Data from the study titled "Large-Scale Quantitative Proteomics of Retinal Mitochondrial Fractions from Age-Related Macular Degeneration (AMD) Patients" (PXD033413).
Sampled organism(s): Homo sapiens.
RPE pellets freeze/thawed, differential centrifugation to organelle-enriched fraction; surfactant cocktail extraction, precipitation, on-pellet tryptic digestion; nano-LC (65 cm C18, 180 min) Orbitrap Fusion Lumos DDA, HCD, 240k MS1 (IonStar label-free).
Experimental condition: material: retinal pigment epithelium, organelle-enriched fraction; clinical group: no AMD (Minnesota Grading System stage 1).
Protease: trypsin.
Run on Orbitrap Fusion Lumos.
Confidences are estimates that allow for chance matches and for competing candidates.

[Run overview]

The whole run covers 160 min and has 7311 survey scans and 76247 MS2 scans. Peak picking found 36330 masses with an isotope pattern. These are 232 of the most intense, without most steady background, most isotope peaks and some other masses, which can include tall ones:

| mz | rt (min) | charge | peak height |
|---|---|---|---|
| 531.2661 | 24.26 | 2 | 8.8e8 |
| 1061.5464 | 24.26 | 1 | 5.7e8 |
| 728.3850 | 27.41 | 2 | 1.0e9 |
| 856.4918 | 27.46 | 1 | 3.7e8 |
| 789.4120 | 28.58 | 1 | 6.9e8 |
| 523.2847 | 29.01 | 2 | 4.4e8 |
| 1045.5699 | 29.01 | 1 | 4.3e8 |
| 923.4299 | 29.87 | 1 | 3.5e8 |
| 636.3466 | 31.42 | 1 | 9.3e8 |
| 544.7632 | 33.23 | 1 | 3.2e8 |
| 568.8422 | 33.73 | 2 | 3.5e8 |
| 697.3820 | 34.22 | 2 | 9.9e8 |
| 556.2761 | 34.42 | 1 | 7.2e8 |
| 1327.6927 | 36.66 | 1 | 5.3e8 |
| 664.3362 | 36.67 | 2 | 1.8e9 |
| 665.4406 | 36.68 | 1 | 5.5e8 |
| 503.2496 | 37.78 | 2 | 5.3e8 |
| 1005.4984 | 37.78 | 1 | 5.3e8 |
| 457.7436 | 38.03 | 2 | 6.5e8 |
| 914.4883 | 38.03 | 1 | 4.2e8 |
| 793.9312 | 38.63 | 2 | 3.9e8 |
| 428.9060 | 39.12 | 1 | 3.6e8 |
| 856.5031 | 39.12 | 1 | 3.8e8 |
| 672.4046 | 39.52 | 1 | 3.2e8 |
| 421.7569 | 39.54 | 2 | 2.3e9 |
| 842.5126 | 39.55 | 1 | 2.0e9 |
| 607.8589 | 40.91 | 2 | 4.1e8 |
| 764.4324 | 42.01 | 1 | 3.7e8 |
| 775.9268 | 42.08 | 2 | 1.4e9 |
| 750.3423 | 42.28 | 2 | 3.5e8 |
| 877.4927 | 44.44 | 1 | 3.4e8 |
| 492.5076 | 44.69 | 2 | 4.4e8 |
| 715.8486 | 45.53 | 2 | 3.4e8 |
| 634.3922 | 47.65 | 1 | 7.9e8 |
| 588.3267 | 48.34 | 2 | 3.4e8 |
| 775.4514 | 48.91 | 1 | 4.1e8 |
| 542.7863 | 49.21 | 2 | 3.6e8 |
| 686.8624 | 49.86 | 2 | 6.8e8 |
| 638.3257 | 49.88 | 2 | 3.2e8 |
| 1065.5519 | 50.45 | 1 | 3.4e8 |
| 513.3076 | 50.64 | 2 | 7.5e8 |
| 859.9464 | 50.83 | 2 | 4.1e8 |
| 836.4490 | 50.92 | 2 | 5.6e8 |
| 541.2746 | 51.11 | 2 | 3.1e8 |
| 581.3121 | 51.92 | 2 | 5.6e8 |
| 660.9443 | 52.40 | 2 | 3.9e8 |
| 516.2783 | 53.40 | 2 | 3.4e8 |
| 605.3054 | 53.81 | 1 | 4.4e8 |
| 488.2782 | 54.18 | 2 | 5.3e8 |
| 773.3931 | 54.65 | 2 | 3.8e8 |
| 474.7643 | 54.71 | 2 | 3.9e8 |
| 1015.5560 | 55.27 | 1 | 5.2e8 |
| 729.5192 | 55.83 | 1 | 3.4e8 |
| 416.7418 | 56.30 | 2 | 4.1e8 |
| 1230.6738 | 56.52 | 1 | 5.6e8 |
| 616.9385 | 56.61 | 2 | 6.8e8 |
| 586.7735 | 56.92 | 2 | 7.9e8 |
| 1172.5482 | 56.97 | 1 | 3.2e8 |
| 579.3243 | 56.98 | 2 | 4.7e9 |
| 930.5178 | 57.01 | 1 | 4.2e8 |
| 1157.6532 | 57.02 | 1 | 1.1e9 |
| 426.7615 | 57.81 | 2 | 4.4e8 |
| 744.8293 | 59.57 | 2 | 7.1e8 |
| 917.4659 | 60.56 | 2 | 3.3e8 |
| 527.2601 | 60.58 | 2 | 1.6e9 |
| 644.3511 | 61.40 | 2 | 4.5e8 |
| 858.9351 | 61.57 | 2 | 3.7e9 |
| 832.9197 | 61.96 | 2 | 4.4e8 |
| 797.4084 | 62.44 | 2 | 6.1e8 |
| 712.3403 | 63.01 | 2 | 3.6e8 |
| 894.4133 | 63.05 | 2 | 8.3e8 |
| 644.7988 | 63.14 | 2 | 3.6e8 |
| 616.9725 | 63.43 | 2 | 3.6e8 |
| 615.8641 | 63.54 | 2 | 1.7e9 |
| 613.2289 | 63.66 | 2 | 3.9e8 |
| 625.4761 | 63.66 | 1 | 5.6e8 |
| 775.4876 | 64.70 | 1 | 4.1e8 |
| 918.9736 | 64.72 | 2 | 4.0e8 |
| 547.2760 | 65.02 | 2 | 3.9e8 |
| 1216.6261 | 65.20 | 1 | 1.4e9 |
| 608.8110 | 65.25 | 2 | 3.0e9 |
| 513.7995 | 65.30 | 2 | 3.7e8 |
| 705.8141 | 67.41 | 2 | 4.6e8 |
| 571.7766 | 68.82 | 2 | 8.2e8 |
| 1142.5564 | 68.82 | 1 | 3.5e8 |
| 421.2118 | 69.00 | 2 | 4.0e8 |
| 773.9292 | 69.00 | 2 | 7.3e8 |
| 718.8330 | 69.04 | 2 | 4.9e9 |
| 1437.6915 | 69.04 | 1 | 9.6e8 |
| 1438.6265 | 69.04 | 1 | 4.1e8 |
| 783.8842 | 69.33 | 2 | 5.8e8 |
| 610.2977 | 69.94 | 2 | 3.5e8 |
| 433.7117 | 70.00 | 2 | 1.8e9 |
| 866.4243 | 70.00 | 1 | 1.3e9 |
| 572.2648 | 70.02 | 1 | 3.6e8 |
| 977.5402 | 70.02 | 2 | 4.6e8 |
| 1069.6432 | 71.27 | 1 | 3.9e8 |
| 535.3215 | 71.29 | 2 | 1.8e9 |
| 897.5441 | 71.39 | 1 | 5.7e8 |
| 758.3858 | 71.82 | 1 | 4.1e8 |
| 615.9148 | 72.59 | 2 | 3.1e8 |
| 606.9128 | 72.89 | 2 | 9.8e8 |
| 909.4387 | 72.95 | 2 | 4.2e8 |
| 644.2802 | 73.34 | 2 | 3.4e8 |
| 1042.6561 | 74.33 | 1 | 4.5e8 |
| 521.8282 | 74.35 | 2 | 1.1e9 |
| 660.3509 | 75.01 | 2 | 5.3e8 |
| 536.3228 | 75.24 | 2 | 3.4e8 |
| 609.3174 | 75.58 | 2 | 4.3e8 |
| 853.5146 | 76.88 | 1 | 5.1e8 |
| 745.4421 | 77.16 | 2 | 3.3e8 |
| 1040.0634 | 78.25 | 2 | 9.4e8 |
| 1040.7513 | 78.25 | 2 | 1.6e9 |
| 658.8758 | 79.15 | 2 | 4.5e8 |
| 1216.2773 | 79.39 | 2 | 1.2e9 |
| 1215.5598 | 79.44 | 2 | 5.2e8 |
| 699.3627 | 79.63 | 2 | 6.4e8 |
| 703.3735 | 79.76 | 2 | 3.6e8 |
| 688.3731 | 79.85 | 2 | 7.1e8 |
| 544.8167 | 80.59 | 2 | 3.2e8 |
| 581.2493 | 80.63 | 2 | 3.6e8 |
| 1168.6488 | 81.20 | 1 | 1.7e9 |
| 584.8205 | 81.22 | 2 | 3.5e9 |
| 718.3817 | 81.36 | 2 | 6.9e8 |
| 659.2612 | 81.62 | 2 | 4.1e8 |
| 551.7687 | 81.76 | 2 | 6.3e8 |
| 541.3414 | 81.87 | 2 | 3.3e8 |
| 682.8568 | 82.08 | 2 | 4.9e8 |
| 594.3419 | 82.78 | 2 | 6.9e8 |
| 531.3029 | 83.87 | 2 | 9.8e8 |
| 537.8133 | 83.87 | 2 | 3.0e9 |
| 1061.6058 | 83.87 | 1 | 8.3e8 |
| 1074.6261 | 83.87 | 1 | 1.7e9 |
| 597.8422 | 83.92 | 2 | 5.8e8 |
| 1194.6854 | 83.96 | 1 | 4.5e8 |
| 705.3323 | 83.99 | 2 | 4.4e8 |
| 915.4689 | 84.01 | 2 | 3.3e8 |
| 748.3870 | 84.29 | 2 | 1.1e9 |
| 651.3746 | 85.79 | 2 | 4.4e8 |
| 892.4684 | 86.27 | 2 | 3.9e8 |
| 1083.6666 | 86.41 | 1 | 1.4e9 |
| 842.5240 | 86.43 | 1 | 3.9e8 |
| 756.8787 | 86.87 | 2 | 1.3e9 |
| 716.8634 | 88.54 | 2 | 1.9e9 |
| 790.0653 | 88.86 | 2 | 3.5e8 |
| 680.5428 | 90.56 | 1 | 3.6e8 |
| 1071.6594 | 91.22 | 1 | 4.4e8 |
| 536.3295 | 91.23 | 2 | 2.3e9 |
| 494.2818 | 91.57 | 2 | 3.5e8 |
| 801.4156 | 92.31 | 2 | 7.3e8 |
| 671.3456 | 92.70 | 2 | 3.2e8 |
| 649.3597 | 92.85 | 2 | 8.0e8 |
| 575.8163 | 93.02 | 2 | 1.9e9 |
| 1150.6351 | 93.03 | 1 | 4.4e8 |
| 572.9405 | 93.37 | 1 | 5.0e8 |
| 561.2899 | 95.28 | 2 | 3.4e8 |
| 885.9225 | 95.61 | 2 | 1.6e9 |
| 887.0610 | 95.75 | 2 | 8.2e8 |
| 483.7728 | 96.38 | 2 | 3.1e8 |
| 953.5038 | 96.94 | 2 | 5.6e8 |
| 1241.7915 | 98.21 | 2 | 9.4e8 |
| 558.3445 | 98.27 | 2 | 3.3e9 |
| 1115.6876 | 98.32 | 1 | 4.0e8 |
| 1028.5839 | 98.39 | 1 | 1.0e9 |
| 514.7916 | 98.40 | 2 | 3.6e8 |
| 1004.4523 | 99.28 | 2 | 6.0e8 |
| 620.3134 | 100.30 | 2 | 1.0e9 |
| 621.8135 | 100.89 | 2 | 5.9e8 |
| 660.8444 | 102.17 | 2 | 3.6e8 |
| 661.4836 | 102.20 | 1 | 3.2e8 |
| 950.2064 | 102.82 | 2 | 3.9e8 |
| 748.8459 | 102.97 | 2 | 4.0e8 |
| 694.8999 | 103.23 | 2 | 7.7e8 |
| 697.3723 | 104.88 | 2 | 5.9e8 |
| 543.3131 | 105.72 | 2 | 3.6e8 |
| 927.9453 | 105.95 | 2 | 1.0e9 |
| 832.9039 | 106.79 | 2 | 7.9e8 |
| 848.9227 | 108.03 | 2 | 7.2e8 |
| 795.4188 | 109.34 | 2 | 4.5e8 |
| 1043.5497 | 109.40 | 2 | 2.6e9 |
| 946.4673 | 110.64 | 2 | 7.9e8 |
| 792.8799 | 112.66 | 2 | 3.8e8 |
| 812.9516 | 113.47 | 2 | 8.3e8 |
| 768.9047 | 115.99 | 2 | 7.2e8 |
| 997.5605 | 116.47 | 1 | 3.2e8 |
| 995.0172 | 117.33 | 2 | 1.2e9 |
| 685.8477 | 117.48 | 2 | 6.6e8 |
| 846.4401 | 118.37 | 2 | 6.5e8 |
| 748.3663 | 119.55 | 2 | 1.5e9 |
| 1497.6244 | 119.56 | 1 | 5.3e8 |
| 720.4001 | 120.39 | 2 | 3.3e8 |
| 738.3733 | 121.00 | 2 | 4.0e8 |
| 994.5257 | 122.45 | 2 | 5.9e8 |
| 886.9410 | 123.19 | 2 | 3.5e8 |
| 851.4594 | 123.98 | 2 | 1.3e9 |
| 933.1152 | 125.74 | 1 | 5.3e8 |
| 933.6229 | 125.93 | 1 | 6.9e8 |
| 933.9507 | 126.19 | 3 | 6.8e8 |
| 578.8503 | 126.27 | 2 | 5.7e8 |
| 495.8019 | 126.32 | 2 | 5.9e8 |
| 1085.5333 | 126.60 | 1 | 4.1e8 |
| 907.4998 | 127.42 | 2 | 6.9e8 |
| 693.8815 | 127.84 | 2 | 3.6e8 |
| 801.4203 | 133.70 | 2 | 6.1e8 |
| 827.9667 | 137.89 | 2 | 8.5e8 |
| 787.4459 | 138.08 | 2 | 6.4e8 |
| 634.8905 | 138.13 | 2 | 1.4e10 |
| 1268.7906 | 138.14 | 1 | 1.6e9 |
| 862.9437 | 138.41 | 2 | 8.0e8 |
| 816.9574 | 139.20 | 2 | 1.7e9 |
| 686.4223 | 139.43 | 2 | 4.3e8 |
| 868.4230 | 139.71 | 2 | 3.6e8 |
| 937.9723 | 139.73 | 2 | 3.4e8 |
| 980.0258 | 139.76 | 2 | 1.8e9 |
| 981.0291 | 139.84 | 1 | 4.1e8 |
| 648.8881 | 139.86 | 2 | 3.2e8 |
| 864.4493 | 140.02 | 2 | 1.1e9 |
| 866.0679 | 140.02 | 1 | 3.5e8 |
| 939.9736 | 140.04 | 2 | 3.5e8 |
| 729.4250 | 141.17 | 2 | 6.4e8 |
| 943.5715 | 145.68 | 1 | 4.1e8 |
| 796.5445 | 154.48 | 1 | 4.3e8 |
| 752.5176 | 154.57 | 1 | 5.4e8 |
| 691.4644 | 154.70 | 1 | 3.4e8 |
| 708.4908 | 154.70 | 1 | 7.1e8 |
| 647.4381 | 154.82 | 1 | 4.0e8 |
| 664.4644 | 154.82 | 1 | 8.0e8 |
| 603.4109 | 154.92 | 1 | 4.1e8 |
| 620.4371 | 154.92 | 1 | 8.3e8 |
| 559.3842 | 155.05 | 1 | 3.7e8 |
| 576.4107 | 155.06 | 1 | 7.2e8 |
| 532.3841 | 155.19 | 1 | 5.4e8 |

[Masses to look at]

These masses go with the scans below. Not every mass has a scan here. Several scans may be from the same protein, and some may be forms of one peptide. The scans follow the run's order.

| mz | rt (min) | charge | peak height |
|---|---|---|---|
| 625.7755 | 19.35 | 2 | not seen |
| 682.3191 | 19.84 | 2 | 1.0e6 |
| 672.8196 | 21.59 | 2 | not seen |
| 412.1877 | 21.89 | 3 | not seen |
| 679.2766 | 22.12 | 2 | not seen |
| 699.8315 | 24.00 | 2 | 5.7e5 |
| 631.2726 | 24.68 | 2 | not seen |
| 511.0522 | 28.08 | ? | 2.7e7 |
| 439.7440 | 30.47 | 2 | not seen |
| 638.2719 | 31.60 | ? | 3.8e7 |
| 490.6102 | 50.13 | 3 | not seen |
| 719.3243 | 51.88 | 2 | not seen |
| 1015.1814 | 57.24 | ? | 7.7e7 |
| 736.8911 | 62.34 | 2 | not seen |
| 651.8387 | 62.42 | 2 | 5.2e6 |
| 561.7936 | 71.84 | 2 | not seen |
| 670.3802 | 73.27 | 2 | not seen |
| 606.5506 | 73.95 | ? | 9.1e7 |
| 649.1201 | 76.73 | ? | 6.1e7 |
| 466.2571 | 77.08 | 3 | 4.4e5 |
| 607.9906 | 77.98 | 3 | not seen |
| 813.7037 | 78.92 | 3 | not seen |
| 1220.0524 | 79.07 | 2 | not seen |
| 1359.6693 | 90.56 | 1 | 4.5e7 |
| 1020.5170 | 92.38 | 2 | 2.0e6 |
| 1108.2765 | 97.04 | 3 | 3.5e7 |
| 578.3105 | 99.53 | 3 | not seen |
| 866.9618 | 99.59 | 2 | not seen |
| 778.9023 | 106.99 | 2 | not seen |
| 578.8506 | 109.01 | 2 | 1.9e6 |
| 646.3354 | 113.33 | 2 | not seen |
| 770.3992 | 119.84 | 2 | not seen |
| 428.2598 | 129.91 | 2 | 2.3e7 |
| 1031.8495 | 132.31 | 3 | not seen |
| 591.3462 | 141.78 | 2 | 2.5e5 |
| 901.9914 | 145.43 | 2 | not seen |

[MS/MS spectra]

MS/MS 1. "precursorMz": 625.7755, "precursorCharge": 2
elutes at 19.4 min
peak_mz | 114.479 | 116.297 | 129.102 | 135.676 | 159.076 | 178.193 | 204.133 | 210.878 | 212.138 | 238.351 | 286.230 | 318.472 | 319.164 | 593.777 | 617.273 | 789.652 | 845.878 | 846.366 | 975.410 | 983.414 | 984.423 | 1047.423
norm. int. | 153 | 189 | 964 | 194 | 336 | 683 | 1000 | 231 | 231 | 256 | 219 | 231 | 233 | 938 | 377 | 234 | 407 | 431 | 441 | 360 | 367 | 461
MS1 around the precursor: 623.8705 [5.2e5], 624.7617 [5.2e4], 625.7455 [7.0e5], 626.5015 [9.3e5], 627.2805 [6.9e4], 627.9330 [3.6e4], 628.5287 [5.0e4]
Hits:
- M[Oxidation]KENHEFDGK, 90%
Assignments: y1-H2O (129.102), y2 (204.133), b2-CH4SO (212.138), y3 (319.164), precursor-CH4SO²⁺ (593.777), precursor-NH3²⁺ (617.273), y7 (846.366), y8 (975.410), b8-CH4SO (983.414), b8-CH4SO isotope (984.423), b8 (1047.423)

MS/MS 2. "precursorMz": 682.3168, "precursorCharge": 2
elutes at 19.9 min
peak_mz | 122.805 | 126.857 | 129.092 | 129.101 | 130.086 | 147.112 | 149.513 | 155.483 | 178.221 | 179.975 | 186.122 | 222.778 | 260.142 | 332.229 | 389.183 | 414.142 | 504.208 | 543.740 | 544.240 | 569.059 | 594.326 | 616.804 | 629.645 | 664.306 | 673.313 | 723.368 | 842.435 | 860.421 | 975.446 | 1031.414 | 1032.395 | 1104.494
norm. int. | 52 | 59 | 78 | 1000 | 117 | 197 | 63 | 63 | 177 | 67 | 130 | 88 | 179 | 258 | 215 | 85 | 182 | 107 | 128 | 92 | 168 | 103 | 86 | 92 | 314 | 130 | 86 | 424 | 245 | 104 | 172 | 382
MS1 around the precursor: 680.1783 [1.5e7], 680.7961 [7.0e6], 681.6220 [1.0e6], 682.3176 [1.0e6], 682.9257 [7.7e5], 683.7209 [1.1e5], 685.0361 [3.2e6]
Hits:
- MKEN[Deamidated]HEFDGKK, 99%
Assignments: y1-H2O (129.101), y1-NH3 (130.086), y1 (147.112), internal-GK (186.122), b2 (260.142), y3 (332.229), b3 (389.183), b4 (504.208), y9-H2O²⁺ (543.740), y9-NH3²⁺ (544.240), y5 (594.326), y10²⁺ (616.804), precursor-H2O²⁺ (673.313), y6 (723.368), y7 (860.421), y8 (975.446), b8 (1032.395), y9 (1104.494)

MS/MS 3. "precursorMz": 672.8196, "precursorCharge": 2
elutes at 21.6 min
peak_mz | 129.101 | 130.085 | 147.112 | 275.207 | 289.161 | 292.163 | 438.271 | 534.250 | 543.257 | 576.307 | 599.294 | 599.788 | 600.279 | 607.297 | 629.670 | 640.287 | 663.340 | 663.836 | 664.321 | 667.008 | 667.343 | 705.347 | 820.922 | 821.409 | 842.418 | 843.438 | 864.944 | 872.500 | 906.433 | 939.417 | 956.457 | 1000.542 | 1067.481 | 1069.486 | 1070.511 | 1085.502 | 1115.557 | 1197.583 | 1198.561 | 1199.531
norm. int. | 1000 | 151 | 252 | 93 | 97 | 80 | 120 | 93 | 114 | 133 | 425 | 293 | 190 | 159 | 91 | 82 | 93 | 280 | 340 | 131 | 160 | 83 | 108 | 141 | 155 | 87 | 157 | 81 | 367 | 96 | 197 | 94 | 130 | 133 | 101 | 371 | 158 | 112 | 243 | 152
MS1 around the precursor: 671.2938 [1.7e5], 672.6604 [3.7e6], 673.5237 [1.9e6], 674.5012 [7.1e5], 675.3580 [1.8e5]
Relative to scan 2, this peptide measures about 18.99 Da lighter. Shared peaks include scan 2's y1. Shifted by that mass, divided by the ion's charge: that scan's y8 to 956.457, y9 to 1085.502, y10²⁺ to 607.297.
Hits:
- MKENHEFD[Dehydrated]GKK, 85%
Assignments: y1-H2O (129.101), y1-NH3 (130.085), y1 (147.112), y2 (275.207), y9-H2O²⁺ (534.250), y9²⁺ (543.257), y5 (576.307), y10²⁺ (607.297), b5 (640.287), precursor-NH3²⁺ (664.321), y6 (705.347), y7 (842.418), y8-NH3 (939.417), y8 (956.457), y9-H2O (1067.481), y9 (1085.502)

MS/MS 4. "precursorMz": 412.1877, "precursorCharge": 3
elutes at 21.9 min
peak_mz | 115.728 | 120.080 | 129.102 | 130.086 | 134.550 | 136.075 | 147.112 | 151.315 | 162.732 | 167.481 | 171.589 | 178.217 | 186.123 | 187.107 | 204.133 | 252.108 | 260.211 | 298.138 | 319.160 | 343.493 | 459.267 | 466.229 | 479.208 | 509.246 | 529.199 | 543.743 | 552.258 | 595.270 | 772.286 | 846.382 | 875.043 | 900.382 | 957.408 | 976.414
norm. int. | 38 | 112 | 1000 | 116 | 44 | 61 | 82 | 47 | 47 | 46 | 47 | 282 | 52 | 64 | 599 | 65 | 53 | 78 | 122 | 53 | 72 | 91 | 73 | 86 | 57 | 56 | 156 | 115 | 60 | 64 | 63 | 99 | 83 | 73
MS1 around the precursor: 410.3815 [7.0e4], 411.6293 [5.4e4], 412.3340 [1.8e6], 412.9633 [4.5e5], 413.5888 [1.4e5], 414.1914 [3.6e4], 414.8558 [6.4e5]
Relative to scan 3, this peptide measures about 110.08 Da lighter. Shared peaks include scan 3's y1. Shifted by that mass, divided by the ion's charge: scan 3's y5 to 466.229 (y4 here), y6 to 595.270 (y5 here), y10²⁺ to 552.258 (y9²⁺ here).
Hits:
- MKENHEFDGK, 99%
Assignments: imm(F) (120.080), y1-H2O (129.102), y1-NH3 (130.086), y1 (147.112), y2-H2O (186.123), y2-NH3 (187.107), y2 (204.133), internal-NH (252.108), y5²⁺ (298.138), y3 (319.160), y4 (466.229), y8-H2O²⁺ (479.208), internal-KENH (509.246), internal-HEFD (529.199), y9-NH3²⁺ (543.743), y9²⁺ (552.258), y5 (595.270), y8-H2O (957.408)

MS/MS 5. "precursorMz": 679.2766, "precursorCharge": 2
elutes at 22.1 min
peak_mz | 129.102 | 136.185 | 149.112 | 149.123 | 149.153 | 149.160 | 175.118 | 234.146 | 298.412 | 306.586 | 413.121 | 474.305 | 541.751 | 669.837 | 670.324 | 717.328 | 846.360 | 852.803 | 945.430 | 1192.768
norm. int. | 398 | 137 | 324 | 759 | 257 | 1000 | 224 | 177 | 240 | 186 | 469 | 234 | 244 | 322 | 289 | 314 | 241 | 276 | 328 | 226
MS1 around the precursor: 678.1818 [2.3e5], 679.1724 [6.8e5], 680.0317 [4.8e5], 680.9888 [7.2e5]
Hits:
- DC[Carbamidomethyl]HVEPC[Carbamidomethyl]PESK, 99%
Assignments: y1-H2O (129.102), y2 (234.146), b3 (413.121), y9²⁺ (541.751), y6 (717.328), y7 (846.360), y8 (945.430)

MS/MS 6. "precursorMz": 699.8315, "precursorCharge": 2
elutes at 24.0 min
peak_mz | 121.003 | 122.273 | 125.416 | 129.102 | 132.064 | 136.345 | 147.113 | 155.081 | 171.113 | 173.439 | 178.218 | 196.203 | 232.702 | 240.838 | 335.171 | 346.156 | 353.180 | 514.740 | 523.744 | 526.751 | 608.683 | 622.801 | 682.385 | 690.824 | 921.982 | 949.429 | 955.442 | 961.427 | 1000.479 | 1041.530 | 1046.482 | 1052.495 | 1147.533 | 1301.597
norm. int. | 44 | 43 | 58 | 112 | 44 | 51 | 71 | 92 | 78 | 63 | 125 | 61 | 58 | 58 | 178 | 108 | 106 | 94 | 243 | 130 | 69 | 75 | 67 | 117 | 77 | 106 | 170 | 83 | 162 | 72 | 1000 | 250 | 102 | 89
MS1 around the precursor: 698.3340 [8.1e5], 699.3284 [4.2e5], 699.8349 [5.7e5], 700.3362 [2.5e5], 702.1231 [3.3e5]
Hits:
- PGPTPSGTNVGSS[Formyl]GR, 10%
- PGPTPS[Formyl]GTNVGSSGR, 10%
- PGPTPSGTNVGS[Formyl]SGR, 10%
Assignments (top candidate): b2 (155.081), b4-H2O (335.171), b4 (353.180), y11-H2O²⁺ (514.740), y11²⁺ (523.744), y13²⁺ (622.801), precursor-H2O²⁺ (690.824), y10 (949.429), y11 (1046.482), b12 (1052.495), y12 (1147.533), y14 (1301.597)

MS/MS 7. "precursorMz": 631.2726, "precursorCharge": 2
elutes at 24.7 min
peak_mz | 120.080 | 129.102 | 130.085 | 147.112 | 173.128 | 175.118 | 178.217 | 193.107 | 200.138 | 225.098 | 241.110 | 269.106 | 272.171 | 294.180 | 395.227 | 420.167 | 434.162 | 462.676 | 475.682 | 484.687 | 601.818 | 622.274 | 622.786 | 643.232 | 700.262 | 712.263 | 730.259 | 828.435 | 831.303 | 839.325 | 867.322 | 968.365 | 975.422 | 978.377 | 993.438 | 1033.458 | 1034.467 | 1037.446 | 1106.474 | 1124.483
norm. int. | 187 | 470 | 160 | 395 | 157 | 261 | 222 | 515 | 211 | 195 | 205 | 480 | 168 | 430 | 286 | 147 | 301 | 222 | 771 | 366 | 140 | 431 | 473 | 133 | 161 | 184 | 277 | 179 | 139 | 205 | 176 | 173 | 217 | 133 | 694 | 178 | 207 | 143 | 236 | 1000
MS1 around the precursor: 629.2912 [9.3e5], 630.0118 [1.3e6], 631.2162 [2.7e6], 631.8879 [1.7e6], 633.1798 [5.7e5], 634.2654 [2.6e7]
Hits:
- HMN[Ammonia-loss]GYGSHTFK, 70%
Assignments: imm(F) (120.080), y1-H2O (129.102), y1-NH3 (130.085), y1 (147.112), internal-SH (225.098), a2 (241.110), b2 (269.106), y2 (294.180), y3 (395.227), b8²⁺ (434.162), b9-H2O²⁺ (475.682), b9²⁺ (484.687), precursor-H2O²⁺ (622.274), b6 (643.232), b7 (730.259), a8 (839.325), b8 (867.322), b9 (968.365), y9-H2O (975.422), y9 (993.438), y10-H2O (1106.474), y10 (1124.483)

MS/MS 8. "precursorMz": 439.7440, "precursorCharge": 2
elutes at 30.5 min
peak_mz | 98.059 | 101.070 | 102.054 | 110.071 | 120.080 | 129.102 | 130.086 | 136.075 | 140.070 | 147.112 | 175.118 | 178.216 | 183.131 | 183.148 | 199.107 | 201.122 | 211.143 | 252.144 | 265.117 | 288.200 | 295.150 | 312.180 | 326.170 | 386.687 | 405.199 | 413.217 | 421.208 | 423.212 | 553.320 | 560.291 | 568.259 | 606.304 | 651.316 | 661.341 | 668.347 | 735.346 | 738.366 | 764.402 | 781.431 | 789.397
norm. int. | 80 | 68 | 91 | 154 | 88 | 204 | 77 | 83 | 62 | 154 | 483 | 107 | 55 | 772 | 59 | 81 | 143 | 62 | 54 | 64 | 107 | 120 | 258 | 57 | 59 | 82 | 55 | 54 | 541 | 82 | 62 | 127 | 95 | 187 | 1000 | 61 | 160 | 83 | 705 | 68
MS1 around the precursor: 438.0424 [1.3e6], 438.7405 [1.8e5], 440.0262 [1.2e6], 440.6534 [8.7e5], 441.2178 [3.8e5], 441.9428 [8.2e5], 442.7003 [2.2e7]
Hits:
- PLDLQHR, 99%
Assignments: imm(Q) (101.070), imm(H) (110.071), y1 (175.118), a2 (183.148), b2 (211.143), y2-NH3 (295.150), y2 (312.180), b3 (326.170), y3-NH3 (423.212), y4 (553.320), y5-NH3 (651.316), y5 (668.347), y6-NH3 (764.402), y6 (781.431)

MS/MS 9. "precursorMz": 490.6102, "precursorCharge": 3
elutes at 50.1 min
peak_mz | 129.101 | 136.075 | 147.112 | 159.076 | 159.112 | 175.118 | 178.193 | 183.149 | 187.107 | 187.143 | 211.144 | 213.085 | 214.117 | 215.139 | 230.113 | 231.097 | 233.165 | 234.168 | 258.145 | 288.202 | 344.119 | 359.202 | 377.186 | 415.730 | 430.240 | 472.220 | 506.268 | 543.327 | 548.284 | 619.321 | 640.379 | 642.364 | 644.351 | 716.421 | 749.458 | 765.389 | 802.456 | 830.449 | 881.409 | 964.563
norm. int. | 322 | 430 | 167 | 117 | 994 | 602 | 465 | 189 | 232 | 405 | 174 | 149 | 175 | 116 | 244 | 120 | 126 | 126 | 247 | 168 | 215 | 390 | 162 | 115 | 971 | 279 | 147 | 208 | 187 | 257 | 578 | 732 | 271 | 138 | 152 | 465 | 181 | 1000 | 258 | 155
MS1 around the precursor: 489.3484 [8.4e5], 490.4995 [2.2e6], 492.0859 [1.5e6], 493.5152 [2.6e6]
Hits:
- SVYRPLNPLAPSR, 99%
Assignments: imm(Y) (136.075), a2 (159.112), y1 (175.118), internal-PL-CO (183.149), b2 (187.107), internal-PL (211.144), y3 (359.202), b7²⁺ (415.730), y4 (430.240), b4 (506.268), y5 (543.327), y6 (640.379), y11²⁺ (642.364), b6 (716.421), a7 (802.456), b7 (830.449), y9 (964.563)

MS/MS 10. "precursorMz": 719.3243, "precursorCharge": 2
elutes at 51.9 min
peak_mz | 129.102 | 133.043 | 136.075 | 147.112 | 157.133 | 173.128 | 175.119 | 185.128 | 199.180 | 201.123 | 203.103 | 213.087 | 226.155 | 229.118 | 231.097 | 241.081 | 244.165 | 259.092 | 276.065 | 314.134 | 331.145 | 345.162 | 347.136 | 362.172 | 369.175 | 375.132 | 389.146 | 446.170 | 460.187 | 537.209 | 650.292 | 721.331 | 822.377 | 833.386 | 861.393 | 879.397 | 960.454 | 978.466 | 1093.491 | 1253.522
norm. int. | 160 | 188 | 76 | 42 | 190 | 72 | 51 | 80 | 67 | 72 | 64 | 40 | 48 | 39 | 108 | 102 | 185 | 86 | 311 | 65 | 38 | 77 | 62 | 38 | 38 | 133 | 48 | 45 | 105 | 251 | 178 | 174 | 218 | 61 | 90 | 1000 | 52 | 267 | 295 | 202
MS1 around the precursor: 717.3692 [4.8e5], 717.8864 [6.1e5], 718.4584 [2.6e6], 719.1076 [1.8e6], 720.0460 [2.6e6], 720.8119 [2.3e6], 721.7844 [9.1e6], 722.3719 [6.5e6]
Hits:
- ALC[Carbamidomethyl]DVGTAIS[Formyl]C[Carbamidomethyl]SR, 45%
- ALC[Carbamidomethyl]DVGTAISC[Carbamidomethyl]S[Formyl]R, 45%
Assignments (top candidate): imm(C(cam)) (133.043), a2 (157.133), y1 (175.119), b2 (185.128), internal-IS[Formyl]-CO (201.123), internal-IS[Formyl] (229.118), internal-C[Carbamidomethyl]D (276.065), b3 (345.162), internal-C[Carbamidomethyl]DV (375.132), internal-LC[Carbamidomethyl]D (389.146), b4 (460.187), y4 (537.209), y5 (650.292), y6 (721.331), y7 (822.377), y8-H2O (861.393), y8 (879.397), y9-H2O (960.454), y9 (978.466), y10 (1093.491), y11 (1253.522)

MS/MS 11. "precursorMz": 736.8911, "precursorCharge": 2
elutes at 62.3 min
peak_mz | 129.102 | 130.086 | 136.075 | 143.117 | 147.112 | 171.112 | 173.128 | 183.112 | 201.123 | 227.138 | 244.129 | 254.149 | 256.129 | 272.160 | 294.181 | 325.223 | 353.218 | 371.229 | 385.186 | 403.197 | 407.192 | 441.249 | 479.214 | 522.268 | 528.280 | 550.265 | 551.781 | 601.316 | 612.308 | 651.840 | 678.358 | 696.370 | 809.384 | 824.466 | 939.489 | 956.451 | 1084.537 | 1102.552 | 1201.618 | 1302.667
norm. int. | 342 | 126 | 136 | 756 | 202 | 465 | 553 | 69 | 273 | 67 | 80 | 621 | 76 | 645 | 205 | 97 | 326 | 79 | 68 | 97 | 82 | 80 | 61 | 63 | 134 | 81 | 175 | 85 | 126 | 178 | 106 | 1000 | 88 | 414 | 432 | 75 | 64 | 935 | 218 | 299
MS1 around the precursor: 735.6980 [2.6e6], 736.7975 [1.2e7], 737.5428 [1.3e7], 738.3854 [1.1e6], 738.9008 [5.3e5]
Hits:
- AVTVYDKPASFFK, 99%
Assignments: y1-H2O (129.102), y1-NH3 (130.086), imm(Y) (136.075), a2 (143.117), y1 (147.112), b2 (171.112), internal-VT-CO (173.128), internal-VT-H2O (183.112), internal-VT (201.123), internal-DK (244.129), b3-H2O (254.149), internal-PAS (256.129), b3 (272.160), y2 (294.181), b4-H2O (353.218), b4 (371.229), internal-PASF (403.197), internal-YDK (407.192), y3 (441.249), internal-TVYD (479.214), y4 (528.280), internal-PASFF (550.265), y9²⁺ (551.781), y10²⁺ (601.316), y11²⁺ (651.840), y6-H2O (678.358), y6 (696.370), y7 (824.466), y8 (939.489), y9-H2O (1084.537), y9 (1102.552), y10 (1201.618), y11 (1302.667)

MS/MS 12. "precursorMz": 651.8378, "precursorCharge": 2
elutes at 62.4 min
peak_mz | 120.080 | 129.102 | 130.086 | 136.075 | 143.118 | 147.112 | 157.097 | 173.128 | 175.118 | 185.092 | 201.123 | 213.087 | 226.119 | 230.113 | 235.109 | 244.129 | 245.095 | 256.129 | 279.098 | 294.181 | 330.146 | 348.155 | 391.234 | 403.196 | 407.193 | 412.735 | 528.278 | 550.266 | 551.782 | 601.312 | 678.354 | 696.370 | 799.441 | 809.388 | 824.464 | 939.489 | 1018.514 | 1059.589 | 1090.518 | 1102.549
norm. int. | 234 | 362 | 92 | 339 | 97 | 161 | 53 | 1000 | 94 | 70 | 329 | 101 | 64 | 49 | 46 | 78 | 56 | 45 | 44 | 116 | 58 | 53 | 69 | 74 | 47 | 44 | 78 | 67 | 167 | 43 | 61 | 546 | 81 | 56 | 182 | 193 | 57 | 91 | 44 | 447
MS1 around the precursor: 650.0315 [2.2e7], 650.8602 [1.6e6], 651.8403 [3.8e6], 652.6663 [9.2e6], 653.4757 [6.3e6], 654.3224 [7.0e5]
Against scan 11, the neutral mass is about 170.11 Da lighter. Shared peaks include scan 11's y2, y4, y6, y7, y8, y9, y9²⁺ and y10²⁺. Shifted by that mass: scan 11's b4 to 201.123 (b2 here).
Hits:
- TVYDKPASFFK, 99%
Assignments: imm(F) (120.080), y1-H2O (129.102), y1-NH3 (130.086), imm(Y) (136.075), y1 (147.112), a2 (173.128), b2 (201.123), internal-SF (235.109), internal-DK (244.129), internal-PAS (256.129), internal-YD (279.098), y2 (294.181), internal-PASF (403.196), internal-YDK (407.193), y7²⁺ (412.735), y4 (528.278), internal-PASFF (550.266), y9²⁺ (551.782), y10²⁺ (601.312), y6-H2O (678.354), y6 (696.370), y7 (824.464), y8 (939.489), y9 (1102.549)

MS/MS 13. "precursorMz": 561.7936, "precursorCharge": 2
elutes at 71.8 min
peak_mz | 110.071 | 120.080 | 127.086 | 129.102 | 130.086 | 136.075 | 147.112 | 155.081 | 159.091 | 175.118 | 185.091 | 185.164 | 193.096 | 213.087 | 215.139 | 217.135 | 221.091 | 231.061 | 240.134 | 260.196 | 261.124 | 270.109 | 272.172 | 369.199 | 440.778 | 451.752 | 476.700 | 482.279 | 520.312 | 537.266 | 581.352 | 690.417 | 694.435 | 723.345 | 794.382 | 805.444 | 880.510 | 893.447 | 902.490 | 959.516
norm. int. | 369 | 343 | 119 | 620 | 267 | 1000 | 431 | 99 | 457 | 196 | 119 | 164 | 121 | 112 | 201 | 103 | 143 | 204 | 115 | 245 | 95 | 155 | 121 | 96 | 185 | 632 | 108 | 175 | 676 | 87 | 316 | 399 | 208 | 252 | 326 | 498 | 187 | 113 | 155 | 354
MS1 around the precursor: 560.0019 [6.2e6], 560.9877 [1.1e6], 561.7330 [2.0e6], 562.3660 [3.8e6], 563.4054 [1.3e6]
Hits:
- YGPDGLPYLK, 99%
Assignments: internal-GP-CO (127.086), y1-H2O (129.102), y1-NH3 (130.086), imm(Y) (136.075), y1 (147.112), internal-GP (155.081), internal-PD-CO (185.091), a2 (193.096), internal-PD (213.087), b2 (221.091), y2 (260.196), internal-PY (261.124), internal-GPD (270.109), y8²⁺ (451.752), y4 (520.312), y6 (690.417), y7 (805.444), y8 (902.490), y9 (959.516)
Probable co-eluting peptide: ELWLVIHGR/2 at m/z 561.82, with y1 (175.118), y3 (369.199), y4 (482.279), y5 (581.352), y6 (694.435), y7 (880.510)

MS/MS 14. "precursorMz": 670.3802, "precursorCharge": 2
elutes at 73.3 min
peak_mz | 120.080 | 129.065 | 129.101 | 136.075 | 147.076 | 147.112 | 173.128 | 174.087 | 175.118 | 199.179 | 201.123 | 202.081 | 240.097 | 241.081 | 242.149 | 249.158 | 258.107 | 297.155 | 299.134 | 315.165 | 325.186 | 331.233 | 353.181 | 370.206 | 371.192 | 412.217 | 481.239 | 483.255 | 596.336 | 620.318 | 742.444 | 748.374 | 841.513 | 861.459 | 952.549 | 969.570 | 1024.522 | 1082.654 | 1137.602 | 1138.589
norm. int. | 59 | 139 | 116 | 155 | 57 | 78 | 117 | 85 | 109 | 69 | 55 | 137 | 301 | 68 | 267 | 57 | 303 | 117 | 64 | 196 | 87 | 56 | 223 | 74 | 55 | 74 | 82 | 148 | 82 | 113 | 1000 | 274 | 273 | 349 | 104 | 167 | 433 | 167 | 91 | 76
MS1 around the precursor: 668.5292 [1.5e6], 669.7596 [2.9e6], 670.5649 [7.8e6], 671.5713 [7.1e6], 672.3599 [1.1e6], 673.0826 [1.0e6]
Hits:
- EQIQVPSNLALK, 99%
Assignments: y1-H2O (129.101), y1 (147.112), internal-SN-CO (174.087), internal-SN (202.081), b2-H2O (240.097), b2-NH3 (241.081), internal-QI (242.149), b2 (258.107), internal-SNL-H2O (297.155), internal-PSN (299.134), internal-SNL (315.165), internal-QVP (325.186), y3 (331.233), b3-H2O (353.181), internal-QIQ (370.206), b3 (371.192), internal-QVPS (412.217), b4-H2O (481.239), internal-PSNLA (483.255), internal-PSNLAL (596.336), y7 (742.444), y8 (841.513), y9-NH3 (952.549), y9 (969.570), y10 (1082.654)

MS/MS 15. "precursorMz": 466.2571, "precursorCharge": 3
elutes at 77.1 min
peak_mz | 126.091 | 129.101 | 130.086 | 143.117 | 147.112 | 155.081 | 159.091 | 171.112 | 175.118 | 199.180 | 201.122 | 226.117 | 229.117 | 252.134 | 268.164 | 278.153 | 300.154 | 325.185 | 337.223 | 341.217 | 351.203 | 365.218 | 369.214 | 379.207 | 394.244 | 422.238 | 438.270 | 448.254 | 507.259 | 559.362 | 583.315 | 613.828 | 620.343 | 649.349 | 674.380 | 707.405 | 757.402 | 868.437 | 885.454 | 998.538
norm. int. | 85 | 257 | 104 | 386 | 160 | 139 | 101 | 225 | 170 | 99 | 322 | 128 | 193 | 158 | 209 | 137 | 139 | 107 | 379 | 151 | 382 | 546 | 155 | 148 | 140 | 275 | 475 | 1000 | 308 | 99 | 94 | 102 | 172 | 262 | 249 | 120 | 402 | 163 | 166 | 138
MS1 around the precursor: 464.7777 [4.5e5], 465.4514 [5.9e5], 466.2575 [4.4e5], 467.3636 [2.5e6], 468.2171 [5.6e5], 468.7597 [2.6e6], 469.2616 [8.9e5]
Hits:
- VADLLQHITQMK, 99%
Assignments: y1-H2O (129.101), y1-NH3 (130.086), a2 (143.117), y1 (147.112), b2 (171.112), y2 (278.153), internal-ADL (300.154), y6²⁺ (379.207), y4 (507.259), y10²⁺ (613.828), y5 (620.343), y11²⁺ (649.349), y6 (757.402), y7-NH3 (868.437), y7 (885.454), y8 (998.538)

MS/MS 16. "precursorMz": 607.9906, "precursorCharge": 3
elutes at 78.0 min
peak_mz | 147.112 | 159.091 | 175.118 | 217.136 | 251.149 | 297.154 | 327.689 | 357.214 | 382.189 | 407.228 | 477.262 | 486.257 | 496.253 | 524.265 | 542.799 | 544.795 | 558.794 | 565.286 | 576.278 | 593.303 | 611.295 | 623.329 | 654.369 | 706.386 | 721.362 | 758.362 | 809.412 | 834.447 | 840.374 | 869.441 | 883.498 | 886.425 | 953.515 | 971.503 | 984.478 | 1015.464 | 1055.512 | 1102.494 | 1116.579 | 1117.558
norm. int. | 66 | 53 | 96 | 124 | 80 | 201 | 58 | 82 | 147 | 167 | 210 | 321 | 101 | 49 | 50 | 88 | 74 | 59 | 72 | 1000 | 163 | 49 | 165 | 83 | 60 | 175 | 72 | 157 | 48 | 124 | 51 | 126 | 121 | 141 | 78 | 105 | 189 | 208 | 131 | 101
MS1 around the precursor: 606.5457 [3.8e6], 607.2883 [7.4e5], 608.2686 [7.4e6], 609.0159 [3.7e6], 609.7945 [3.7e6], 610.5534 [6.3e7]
Hits:
- KLFQHIADYLPSYAR, 99%
Assignments: y1 (175.118), internal-HI (251.149), y5²⁺ (297.154), b5²⁺ (327.689), b8²⁺ (477.262), y4 (496.253), b9²⁺ (558.794), y5-NH3 (576.278), y5 (593.303), b5 (654.369), y6 (706.386), y7 (869.441), b8 (953.515), y8 (984.478), y9 (1055.512), b9 (1116.579)

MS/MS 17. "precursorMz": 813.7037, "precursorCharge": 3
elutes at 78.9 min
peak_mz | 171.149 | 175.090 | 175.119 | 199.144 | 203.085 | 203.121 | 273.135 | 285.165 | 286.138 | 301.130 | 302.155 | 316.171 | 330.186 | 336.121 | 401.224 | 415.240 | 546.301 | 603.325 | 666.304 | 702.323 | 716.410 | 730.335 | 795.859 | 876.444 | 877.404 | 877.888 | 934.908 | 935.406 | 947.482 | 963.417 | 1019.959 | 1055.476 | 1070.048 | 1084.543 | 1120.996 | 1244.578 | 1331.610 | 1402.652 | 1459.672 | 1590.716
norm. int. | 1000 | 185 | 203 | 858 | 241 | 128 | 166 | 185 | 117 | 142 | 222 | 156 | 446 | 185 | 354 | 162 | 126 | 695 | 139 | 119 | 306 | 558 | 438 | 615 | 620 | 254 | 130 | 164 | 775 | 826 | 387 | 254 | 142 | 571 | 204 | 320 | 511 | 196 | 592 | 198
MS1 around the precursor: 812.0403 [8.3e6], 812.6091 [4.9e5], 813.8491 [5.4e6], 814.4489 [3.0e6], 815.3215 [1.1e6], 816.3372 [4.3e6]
Hits:
- VVMALGDYMGASC[Carbamidomethyl]HAC[Carbamidomethyl]IGGTNVR, 99%
Assignments: a2 (171.149), y1 (175.119), b2 (199.144), internal-MA (203.085), internal-VMA (302.155), internal-MAL (316.171), b3 (330.186), internal-GDY (336.121), b4 (401.224), internal-VMAL (415.240), y5 (546.301), y6 (603.325), y12²⁺ (666.304), y7 (716.410), y14²⁺ (730.335), y15²⁺ (795.859), y8 (876.444), y16²⁺ (877.404), y17²⁺ (934.908), y17²⁺ isotope (935.406), y9 (947.482), y18²⁺ (963.417), y19²⁺ (1019.959), y20²⁺ (1055.476), y10 (1084.543), y21²⁺ (1120.996), y11 (1244.578), y12 (1331.610), y13 (1402.652), y14 (1459.672), y15 (1590.716)

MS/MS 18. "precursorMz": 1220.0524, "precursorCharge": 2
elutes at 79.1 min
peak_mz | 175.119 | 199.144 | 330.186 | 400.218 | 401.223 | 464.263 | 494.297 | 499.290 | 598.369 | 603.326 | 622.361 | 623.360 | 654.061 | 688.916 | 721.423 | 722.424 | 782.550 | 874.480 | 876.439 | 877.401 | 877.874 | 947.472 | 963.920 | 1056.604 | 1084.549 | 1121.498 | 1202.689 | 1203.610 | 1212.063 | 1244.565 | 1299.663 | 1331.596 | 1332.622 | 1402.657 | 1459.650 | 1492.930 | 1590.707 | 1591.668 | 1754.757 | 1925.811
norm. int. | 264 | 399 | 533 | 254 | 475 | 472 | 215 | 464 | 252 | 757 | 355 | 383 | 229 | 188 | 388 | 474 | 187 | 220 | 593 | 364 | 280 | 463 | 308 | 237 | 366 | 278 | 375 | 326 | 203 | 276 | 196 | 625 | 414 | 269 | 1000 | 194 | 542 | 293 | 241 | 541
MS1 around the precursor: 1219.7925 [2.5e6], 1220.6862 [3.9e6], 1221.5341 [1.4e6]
Same neutral mass as scan 17, at another charge and at about the same time. Shared peaks include that scan's y8, y9, y10, y11, y12, y13, y14 and y15.
Hits:
- VVMALGDYMGASC[Carbamidomethyl]HAC[Carbamidomethyl]IGGTNVR, 99%
Assignments: y1 (175.119), b2 (199.144), b3 (330.186), b4 (401.223), y6 (603.326), y8 (876.439), y9 (947.472), y10 (1084.549), y11 (1244.565), y12 (1331.596), y13 (1402.657), y14 (1459.650), y15 (1590.707), y18 (1925.811)

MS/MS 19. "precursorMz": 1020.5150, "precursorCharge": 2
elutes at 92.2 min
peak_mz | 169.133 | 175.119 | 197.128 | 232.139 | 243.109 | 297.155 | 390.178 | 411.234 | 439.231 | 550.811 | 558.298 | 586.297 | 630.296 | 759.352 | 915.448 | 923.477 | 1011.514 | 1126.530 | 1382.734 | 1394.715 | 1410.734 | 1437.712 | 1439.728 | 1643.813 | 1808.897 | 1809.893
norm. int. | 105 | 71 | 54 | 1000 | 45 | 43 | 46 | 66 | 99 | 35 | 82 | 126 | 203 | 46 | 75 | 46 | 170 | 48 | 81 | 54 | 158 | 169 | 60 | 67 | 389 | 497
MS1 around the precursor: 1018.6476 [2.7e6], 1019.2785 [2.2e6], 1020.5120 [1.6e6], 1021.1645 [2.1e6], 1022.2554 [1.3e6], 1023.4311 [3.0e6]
Hits:
- PVGGGAFPTIVEREPWDGR, 90%
Assignments: a2 (169.133), y1 (175.119), b2 (197.128), y2 (232.139), internal-GGGA (243.109), a6 (411.234), b6 (439.231), b7 (586.297), y5 (630.296), y6 (759.352), y7 (915.448), precursor-H2O²⁺ (1011.514), y9-NH3 (1126.530), a14 (1382.734), b14 (1410.734), y12-NH3 (1437.712), b17 (1808.897), b17 isotope (1809.893)

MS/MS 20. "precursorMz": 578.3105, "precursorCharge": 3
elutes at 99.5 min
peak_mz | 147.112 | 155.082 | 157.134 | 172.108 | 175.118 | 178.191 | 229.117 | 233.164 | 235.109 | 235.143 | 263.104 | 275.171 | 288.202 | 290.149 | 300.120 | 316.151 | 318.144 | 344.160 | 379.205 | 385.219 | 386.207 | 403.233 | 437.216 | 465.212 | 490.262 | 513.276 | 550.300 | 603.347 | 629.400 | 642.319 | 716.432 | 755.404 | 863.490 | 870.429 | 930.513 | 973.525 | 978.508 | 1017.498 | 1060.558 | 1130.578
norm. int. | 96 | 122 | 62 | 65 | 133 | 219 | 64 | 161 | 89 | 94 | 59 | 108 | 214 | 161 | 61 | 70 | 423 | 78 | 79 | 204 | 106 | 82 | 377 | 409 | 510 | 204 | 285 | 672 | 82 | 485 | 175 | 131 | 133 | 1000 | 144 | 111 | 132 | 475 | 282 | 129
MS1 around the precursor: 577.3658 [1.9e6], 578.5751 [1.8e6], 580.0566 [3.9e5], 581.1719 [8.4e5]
Hits:
- RLDQELDFILSQQK, 99%
Assignments: y1 (147.112), internal-LD (229.117), internal-DF-CO (235.109), internal-DF (263.104), y2 (275.171), b3 (385.219), y3-NH3 (386.207), y3 (403.233), y4 (490.262), b4 (513.276), y5 (603.347), b5 (642.319), y6 (716.432), b6 (755.404), y7 (863.490), b7 (870.429), b8 (1017.498), b9 (1130.578)

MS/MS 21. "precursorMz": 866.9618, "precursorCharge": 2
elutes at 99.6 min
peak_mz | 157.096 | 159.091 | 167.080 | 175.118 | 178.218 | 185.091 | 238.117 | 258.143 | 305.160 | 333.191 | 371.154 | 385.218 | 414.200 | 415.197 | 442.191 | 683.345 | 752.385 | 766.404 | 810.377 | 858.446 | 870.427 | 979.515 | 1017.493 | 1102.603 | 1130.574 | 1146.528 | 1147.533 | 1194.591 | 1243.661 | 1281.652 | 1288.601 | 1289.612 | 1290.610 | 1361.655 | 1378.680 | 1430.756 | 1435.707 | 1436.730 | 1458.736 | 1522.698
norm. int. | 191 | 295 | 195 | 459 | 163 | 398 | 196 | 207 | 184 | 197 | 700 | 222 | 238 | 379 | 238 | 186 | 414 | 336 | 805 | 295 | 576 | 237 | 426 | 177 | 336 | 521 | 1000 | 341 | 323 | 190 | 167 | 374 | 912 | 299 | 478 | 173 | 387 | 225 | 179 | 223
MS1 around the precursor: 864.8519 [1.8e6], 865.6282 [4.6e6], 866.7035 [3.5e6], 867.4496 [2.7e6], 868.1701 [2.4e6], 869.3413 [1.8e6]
Same neutral mass as scan 20, at another charge and at about the same time. Shared peaks include that scan's b3, b7, b8 and b9.
Hits:
- RLDQELDFILSQQK, 90%
Assignments: y2-NH3 (258.143), b3 (385.218), precursor-NH3²⁺ (858.446), b7 (870.427), b8 (1017.493), b9 (1130.574), b10 (1243.661)

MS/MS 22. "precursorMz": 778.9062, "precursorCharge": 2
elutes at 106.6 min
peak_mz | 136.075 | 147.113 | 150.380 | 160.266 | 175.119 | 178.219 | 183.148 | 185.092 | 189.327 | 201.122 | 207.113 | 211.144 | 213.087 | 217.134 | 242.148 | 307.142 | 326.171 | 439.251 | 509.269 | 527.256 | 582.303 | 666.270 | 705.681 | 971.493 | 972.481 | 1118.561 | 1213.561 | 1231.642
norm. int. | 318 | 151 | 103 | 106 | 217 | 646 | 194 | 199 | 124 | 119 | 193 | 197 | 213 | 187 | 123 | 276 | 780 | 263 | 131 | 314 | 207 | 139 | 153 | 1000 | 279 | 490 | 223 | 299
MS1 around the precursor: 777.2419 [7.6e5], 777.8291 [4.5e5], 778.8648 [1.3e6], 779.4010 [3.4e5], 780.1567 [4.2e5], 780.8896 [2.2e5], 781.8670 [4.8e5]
Hits:
- DPILFPSFIHS[Formyl]QK, 85%
Assignments: y1 (147.113), internal-PI-CO (183.148), a2 (185.092), internal-PI (211.144), b2 (213.087), b3 (326.171), b4 (439.251), y4 (527.256), internal-PSFIH (582.303), y8 (971.493), y9 (1118.561), y10 (1231.642)

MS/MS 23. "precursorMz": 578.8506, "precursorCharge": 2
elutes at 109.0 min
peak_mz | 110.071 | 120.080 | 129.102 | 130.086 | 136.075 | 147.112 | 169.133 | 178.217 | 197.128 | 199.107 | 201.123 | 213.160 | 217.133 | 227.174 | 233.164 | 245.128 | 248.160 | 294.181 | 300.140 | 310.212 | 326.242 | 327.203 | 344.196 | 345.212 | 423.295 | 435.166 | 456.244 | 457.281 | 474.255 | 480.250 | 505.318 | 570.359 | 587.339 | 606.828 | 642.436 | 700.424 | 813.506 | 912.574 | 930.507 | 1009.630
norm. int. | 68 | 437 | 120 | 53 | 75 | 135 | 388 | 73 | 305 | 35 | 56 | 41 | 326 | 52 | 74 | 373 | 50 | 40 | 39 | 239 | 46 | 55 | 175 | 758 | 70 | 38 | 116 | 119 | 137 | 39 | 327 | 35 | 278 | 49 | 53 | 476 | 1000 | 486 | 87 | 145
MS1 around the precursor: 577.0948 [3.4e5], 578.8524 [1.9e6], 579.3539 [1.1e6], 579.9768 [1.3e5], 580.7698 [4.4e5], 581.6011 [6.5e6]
Hits:
- FPVLILEPTK, 99%
Assignments: imm(F) (120.080), y1-H2O (129.102), y1-NH3 (130.086), y1 (147.112), internal-PV-CO (169.133), internal-PV (197.128), internal-PT (199.107), internal-VL (213.160), a2 (217.133), internal-LI (227.174), b2 (245.128), y2 (248.160), internal-PVL (310.212), internal-VLI (326.242), y3-H2O (327.203), b3 (344.196), y3 (345.212), internal-PVLI (423.295), y4-H2O (456.244), b4 (457.281), y4 (474.255), y9²⁺ (505.318), b5 (570.359), y5 (587.339), y6 (700.424), y7 (813.506), y8 (912.574), y9 (1009.630)

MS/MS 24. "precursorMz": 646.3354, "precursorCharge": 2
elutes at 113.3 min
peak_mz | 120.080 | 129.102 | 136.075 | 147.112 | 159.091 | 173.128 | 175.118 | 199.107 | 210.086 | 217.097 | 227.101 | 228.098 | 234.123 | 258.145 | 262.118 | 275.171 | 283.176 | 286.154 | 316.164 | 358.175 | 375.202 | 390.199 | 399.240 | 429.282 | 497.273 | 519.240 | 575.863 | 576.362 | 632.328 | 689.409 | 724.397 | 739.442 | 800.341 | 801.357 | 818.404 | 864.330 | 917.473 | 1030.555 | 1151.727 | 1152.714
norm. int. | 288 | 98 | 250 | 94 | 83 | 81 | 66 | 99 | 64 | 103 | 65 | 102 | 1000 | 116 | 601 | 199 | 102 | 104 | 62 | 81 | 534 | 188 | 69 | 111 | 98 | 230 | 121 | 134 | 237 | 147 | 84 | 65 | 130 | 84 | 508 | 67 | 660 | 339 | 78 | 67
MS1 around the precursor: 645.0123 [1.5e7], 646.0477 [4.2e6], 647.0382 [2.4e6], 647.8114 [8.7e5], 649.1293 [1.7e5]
Hits:
- NFIVWLEDQK, 99%
Assignments: imm(F) (120.080), y1-H2O (129.102), y1 (147.112), imm(W) (159.091), a2 (234.123), y2-NH3 (258.145), b2 (262.118), y2 (275.171), internal-VW (286.154), b3-NH3 (358.175), b3 (375.202), y3 (390.199), internal-IVW (399.240), y4 (519.240), y5 (632.328), y6 (818.404), y7 (917.473), y8 (1030.555)

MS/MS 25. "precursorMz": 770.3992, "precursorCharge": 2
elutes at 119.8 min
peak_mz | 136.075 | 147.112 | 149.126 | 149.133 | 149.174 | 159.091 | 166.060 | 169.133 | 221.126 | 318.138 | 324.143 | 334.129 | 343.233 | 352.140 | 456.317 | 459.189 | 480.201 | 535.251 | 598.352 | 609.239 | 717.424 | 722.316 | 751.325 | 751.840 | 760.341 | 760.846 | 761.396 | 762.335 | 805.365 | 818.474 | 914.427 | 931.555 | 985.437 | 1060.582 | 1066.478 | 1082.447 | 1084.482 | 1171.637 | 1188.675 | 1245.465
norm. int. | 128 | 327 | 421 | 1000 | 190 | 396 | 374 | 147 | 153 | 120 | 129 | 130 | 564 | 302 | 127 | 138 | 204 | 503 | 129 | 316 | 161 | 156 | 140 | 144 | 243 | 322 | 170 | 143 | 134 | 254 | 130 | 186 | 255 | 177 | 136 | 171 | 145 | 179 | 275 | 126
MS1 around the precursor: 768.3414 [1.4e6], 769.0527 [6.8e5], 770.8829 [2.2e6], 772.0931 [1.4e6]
Hits:
- [Formyl]-HWQEITFNLPVK, 90%
Assignments: y1 (147.112), imm(W) (159.091), b1 (166.060), a2 (324.143), b2-H2O (334.129), y3 (343.233), b2 (352.140), y4 (456.317), b3 (480.201), b4 (609.239), y6 (717.424), b5 (722.316), precursor-H2O²⁺ (761.396), b6-H2O (805.365), y7 (818.474), y8 (931.555), b8-H2O (1066.478), b8 (1084.482), y10-NH3 (1171.637)

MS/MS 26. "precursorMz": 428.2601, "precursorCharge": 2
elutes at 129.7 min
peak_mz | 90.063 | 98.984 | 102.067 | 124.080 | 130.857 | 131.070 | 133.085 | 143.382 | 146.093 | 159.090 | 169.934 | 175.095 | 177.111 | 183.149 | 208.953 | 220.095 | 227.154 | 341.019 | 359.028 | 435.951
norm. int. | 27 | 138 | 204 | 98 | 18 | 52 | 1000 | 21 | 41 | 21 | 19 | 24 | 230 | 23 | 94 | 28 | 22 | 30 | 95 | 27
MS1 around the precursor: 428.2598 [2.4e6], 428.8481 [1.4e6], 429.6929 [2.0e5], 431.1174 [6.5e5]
Hits:
- RIRPLNS, 25%
Assignments: y2 (220.095)

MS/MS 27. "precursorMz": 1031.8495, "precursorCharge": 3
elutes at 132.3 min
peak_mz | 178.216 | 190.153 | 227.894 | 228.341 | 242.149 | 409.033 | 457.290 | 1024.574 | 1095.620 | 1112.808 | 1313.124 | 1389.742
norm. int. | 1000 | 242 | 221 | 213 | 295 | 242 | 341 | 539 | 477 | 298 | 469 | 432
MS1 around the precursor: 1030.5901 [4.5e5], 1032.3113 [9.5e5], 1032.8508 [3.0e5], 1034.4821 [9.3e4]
Hits:
- LAGINPC[Carbamidomethyl]TETFTGTLQYMAPEIIDKGPR, 60%
Assignments: b3 (242.149), y4 (457.290), y9 (1024.574), y10 (1095.620), y23²⁺ (1313.124), y12 (1389.742)

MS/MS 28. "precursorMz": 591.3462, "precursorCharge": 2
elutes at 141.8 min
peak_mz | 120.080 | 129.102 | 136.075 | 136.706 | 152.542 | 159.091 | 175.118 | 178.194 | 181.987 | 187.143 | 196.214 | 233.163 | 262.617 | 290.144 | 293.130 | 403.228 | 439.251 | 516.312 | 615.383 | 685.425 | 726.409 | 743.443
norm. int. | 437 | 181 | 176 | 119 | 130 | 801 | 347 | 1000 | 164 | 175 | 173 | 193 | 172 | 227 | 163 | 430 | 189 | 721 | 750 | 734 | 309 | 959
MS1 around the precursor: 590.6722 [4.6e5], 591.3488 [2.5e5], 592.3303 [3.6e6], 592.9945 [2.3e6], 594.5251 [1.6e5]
Hits:
- [Gln->pyro-Glu]-QLTIQVLLDR, 99%
Assignments: y1 (175.118), y2 (290.144), y3 (403.228), b4 (439.251), y4 (516.312), y5 (615.383), y6-NH3 (726.409), y6 (743.443)

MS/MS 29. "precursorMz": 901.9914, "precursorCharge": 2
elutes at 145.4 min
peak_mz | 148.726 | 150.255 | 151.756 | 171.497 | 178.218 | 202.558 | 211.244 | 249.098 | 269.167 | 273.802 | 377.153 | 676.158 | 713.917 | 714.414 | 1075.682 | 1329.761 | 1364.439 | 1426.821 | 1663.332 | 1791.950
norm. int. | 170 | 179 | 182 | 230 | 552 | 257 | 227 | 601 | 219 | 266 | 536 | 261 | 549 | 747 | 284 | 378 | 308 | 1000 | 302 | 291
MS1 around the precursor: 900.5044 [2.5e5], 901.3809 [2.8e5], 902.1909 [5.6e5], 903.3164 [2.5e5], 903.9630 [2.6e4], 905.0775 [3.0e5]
Hits:
- [Gln->pyro-Glu]-QHQPPTLDLLFELLR, 60%
Assignments: b2 (249.098), b3 (377.153), y12²⁺ (713.917), y12²⁺ isotope (714.414), y11 (1329.761), y12 (1426.821)

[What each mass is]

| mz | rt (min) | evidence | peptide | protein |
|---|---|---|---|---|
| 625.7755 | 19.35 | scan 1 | M[Oxidation]KENHEFDGK | SLC27A2 |
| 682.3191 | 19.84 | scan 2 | MKEN[Deamidated]HEFDGKK | SLC27A2 |
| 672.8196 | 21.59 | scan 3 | MKENHEFD[Dehydrated]GKK | SLC27A2 |
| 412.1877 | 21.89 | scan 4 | MKENHEFDGK | SLC27A2 |
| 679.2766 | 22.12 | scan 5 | DC[Carbamidomethyl]HVEPC[Carbamidomethyl]PESK | ERO1B |
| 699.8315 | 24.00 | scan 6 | PGPTPSGTNVGSS[Formyl]GR (only a guess) | SEC61B, if the peptide is right |
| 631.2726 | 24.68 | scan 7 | HMN[Ammonia-loss]GYGSHTFK (uncertain) | CAT, if the peptide is right |
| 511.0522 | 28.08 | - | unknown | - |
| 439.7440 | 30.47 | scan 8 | PLDLQHR | ALG1 (or a close relative) |
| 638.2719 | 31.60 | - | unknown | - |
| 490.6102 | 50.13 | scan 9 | SVYRPLNPLAPSR | ERO1B |
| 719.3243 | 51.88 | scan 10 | ALC[Carbamidomethyl]DVGTAIS[Formyl]C[Carbamidomethyl]SR (site uncertain) | VKORC1 |
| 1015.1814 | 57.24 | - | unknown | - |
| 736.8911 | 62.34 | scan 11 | AVTVYDKPASFFK | ALG1 (or a close relative) |
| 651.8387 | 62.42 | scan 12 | TVYDKPASFFK | ALG1 (or a close relative) |
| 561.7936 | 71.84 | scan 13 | YGPDGLPYLK | FGFR2 |
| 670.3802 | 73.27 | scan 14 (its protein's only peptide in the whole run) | EQIQVPSNLALK | RAB33A (rests on one peptide) |
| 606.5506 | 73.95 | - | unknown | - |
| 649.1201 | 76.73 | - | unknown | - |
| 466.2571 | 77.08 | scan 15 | VADLLQHITQMK | PTPRM (or a close relative) |
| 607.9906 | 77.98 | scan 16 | KLFQHIADYLPSYAR | SLC27A2 |
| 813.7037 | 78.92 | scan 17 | VVMALGDYMGASC[Carbamidomethyl]HAC[Carbamidomethyl]IGGTNVR | EIF4A1 |
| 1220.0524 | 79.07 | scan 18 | VVMALGDYMGASC[Carbamidomethyl]HAC[Carbamidomethyl]IGGTNVR | EIF4A1 |
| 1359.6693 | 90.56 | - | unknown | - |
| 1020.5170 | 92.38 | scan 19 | PVGGGAFPTIVEREPWDGR | PDIA6 |
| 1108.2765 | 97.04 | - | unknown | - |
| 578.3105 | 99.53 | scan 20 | RLDQELDFILSQQK | NUP62 |
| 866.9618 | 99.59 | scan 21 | RLDQELDFILSQQK | NUP62 |
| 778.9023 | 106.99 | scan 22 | DPILFPSFIHS[Formyl]QK | CAT |
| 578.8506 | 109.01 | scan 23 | FPVLILEPTK | MAP3K5 |
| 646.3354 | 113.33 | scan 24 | NFIVWLEDQK | RTRAF |
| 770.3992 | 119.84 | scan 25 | [Formyl]-HWQEITFNLPVK | ALG6 |
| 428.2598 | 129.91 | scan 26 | RIRPLNS (only a guess) | CDC42BPB, if the peptide is right |
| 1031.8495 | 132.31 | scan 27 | LAGINPC[Carbamidomethyl]TETFTGTLQYMAPEIIDKGPR (uncertain) | MAP3K5, if the peptide is right |
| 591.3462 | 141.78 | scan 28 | [Gln->pyro-Glu]-QLTIQVLLDR | VPS16 |
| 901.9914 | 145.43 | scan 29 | [Gln->pyro-Glu]-QHQPPTLDLLFELLR (uncertain) | ARFGEF3, if the peptide is right |

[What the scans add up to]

- Scans 1, 2, 3, 4 and 16: 3 peptides of Long-chain fatty acid transport protein 2 (SLC27A2, O14975). These scans cover residues 531-555 of its 620 residues.
- Scans 5 and 9: 2 peptides of ERO1-like protein beta (ERO1B, Q86YB8). These scans cover residues 94-104 and 212-224 of its 467 residues.
- Scans 8, 11 and 12: 3 peptides of Chitobiosyldiphosphodolichol beta-mannosyltransferase (ALG1, Q9BT22). These scans cover residues 211-223 and 226-232 of its 464 residues. Each could also come from a close relative.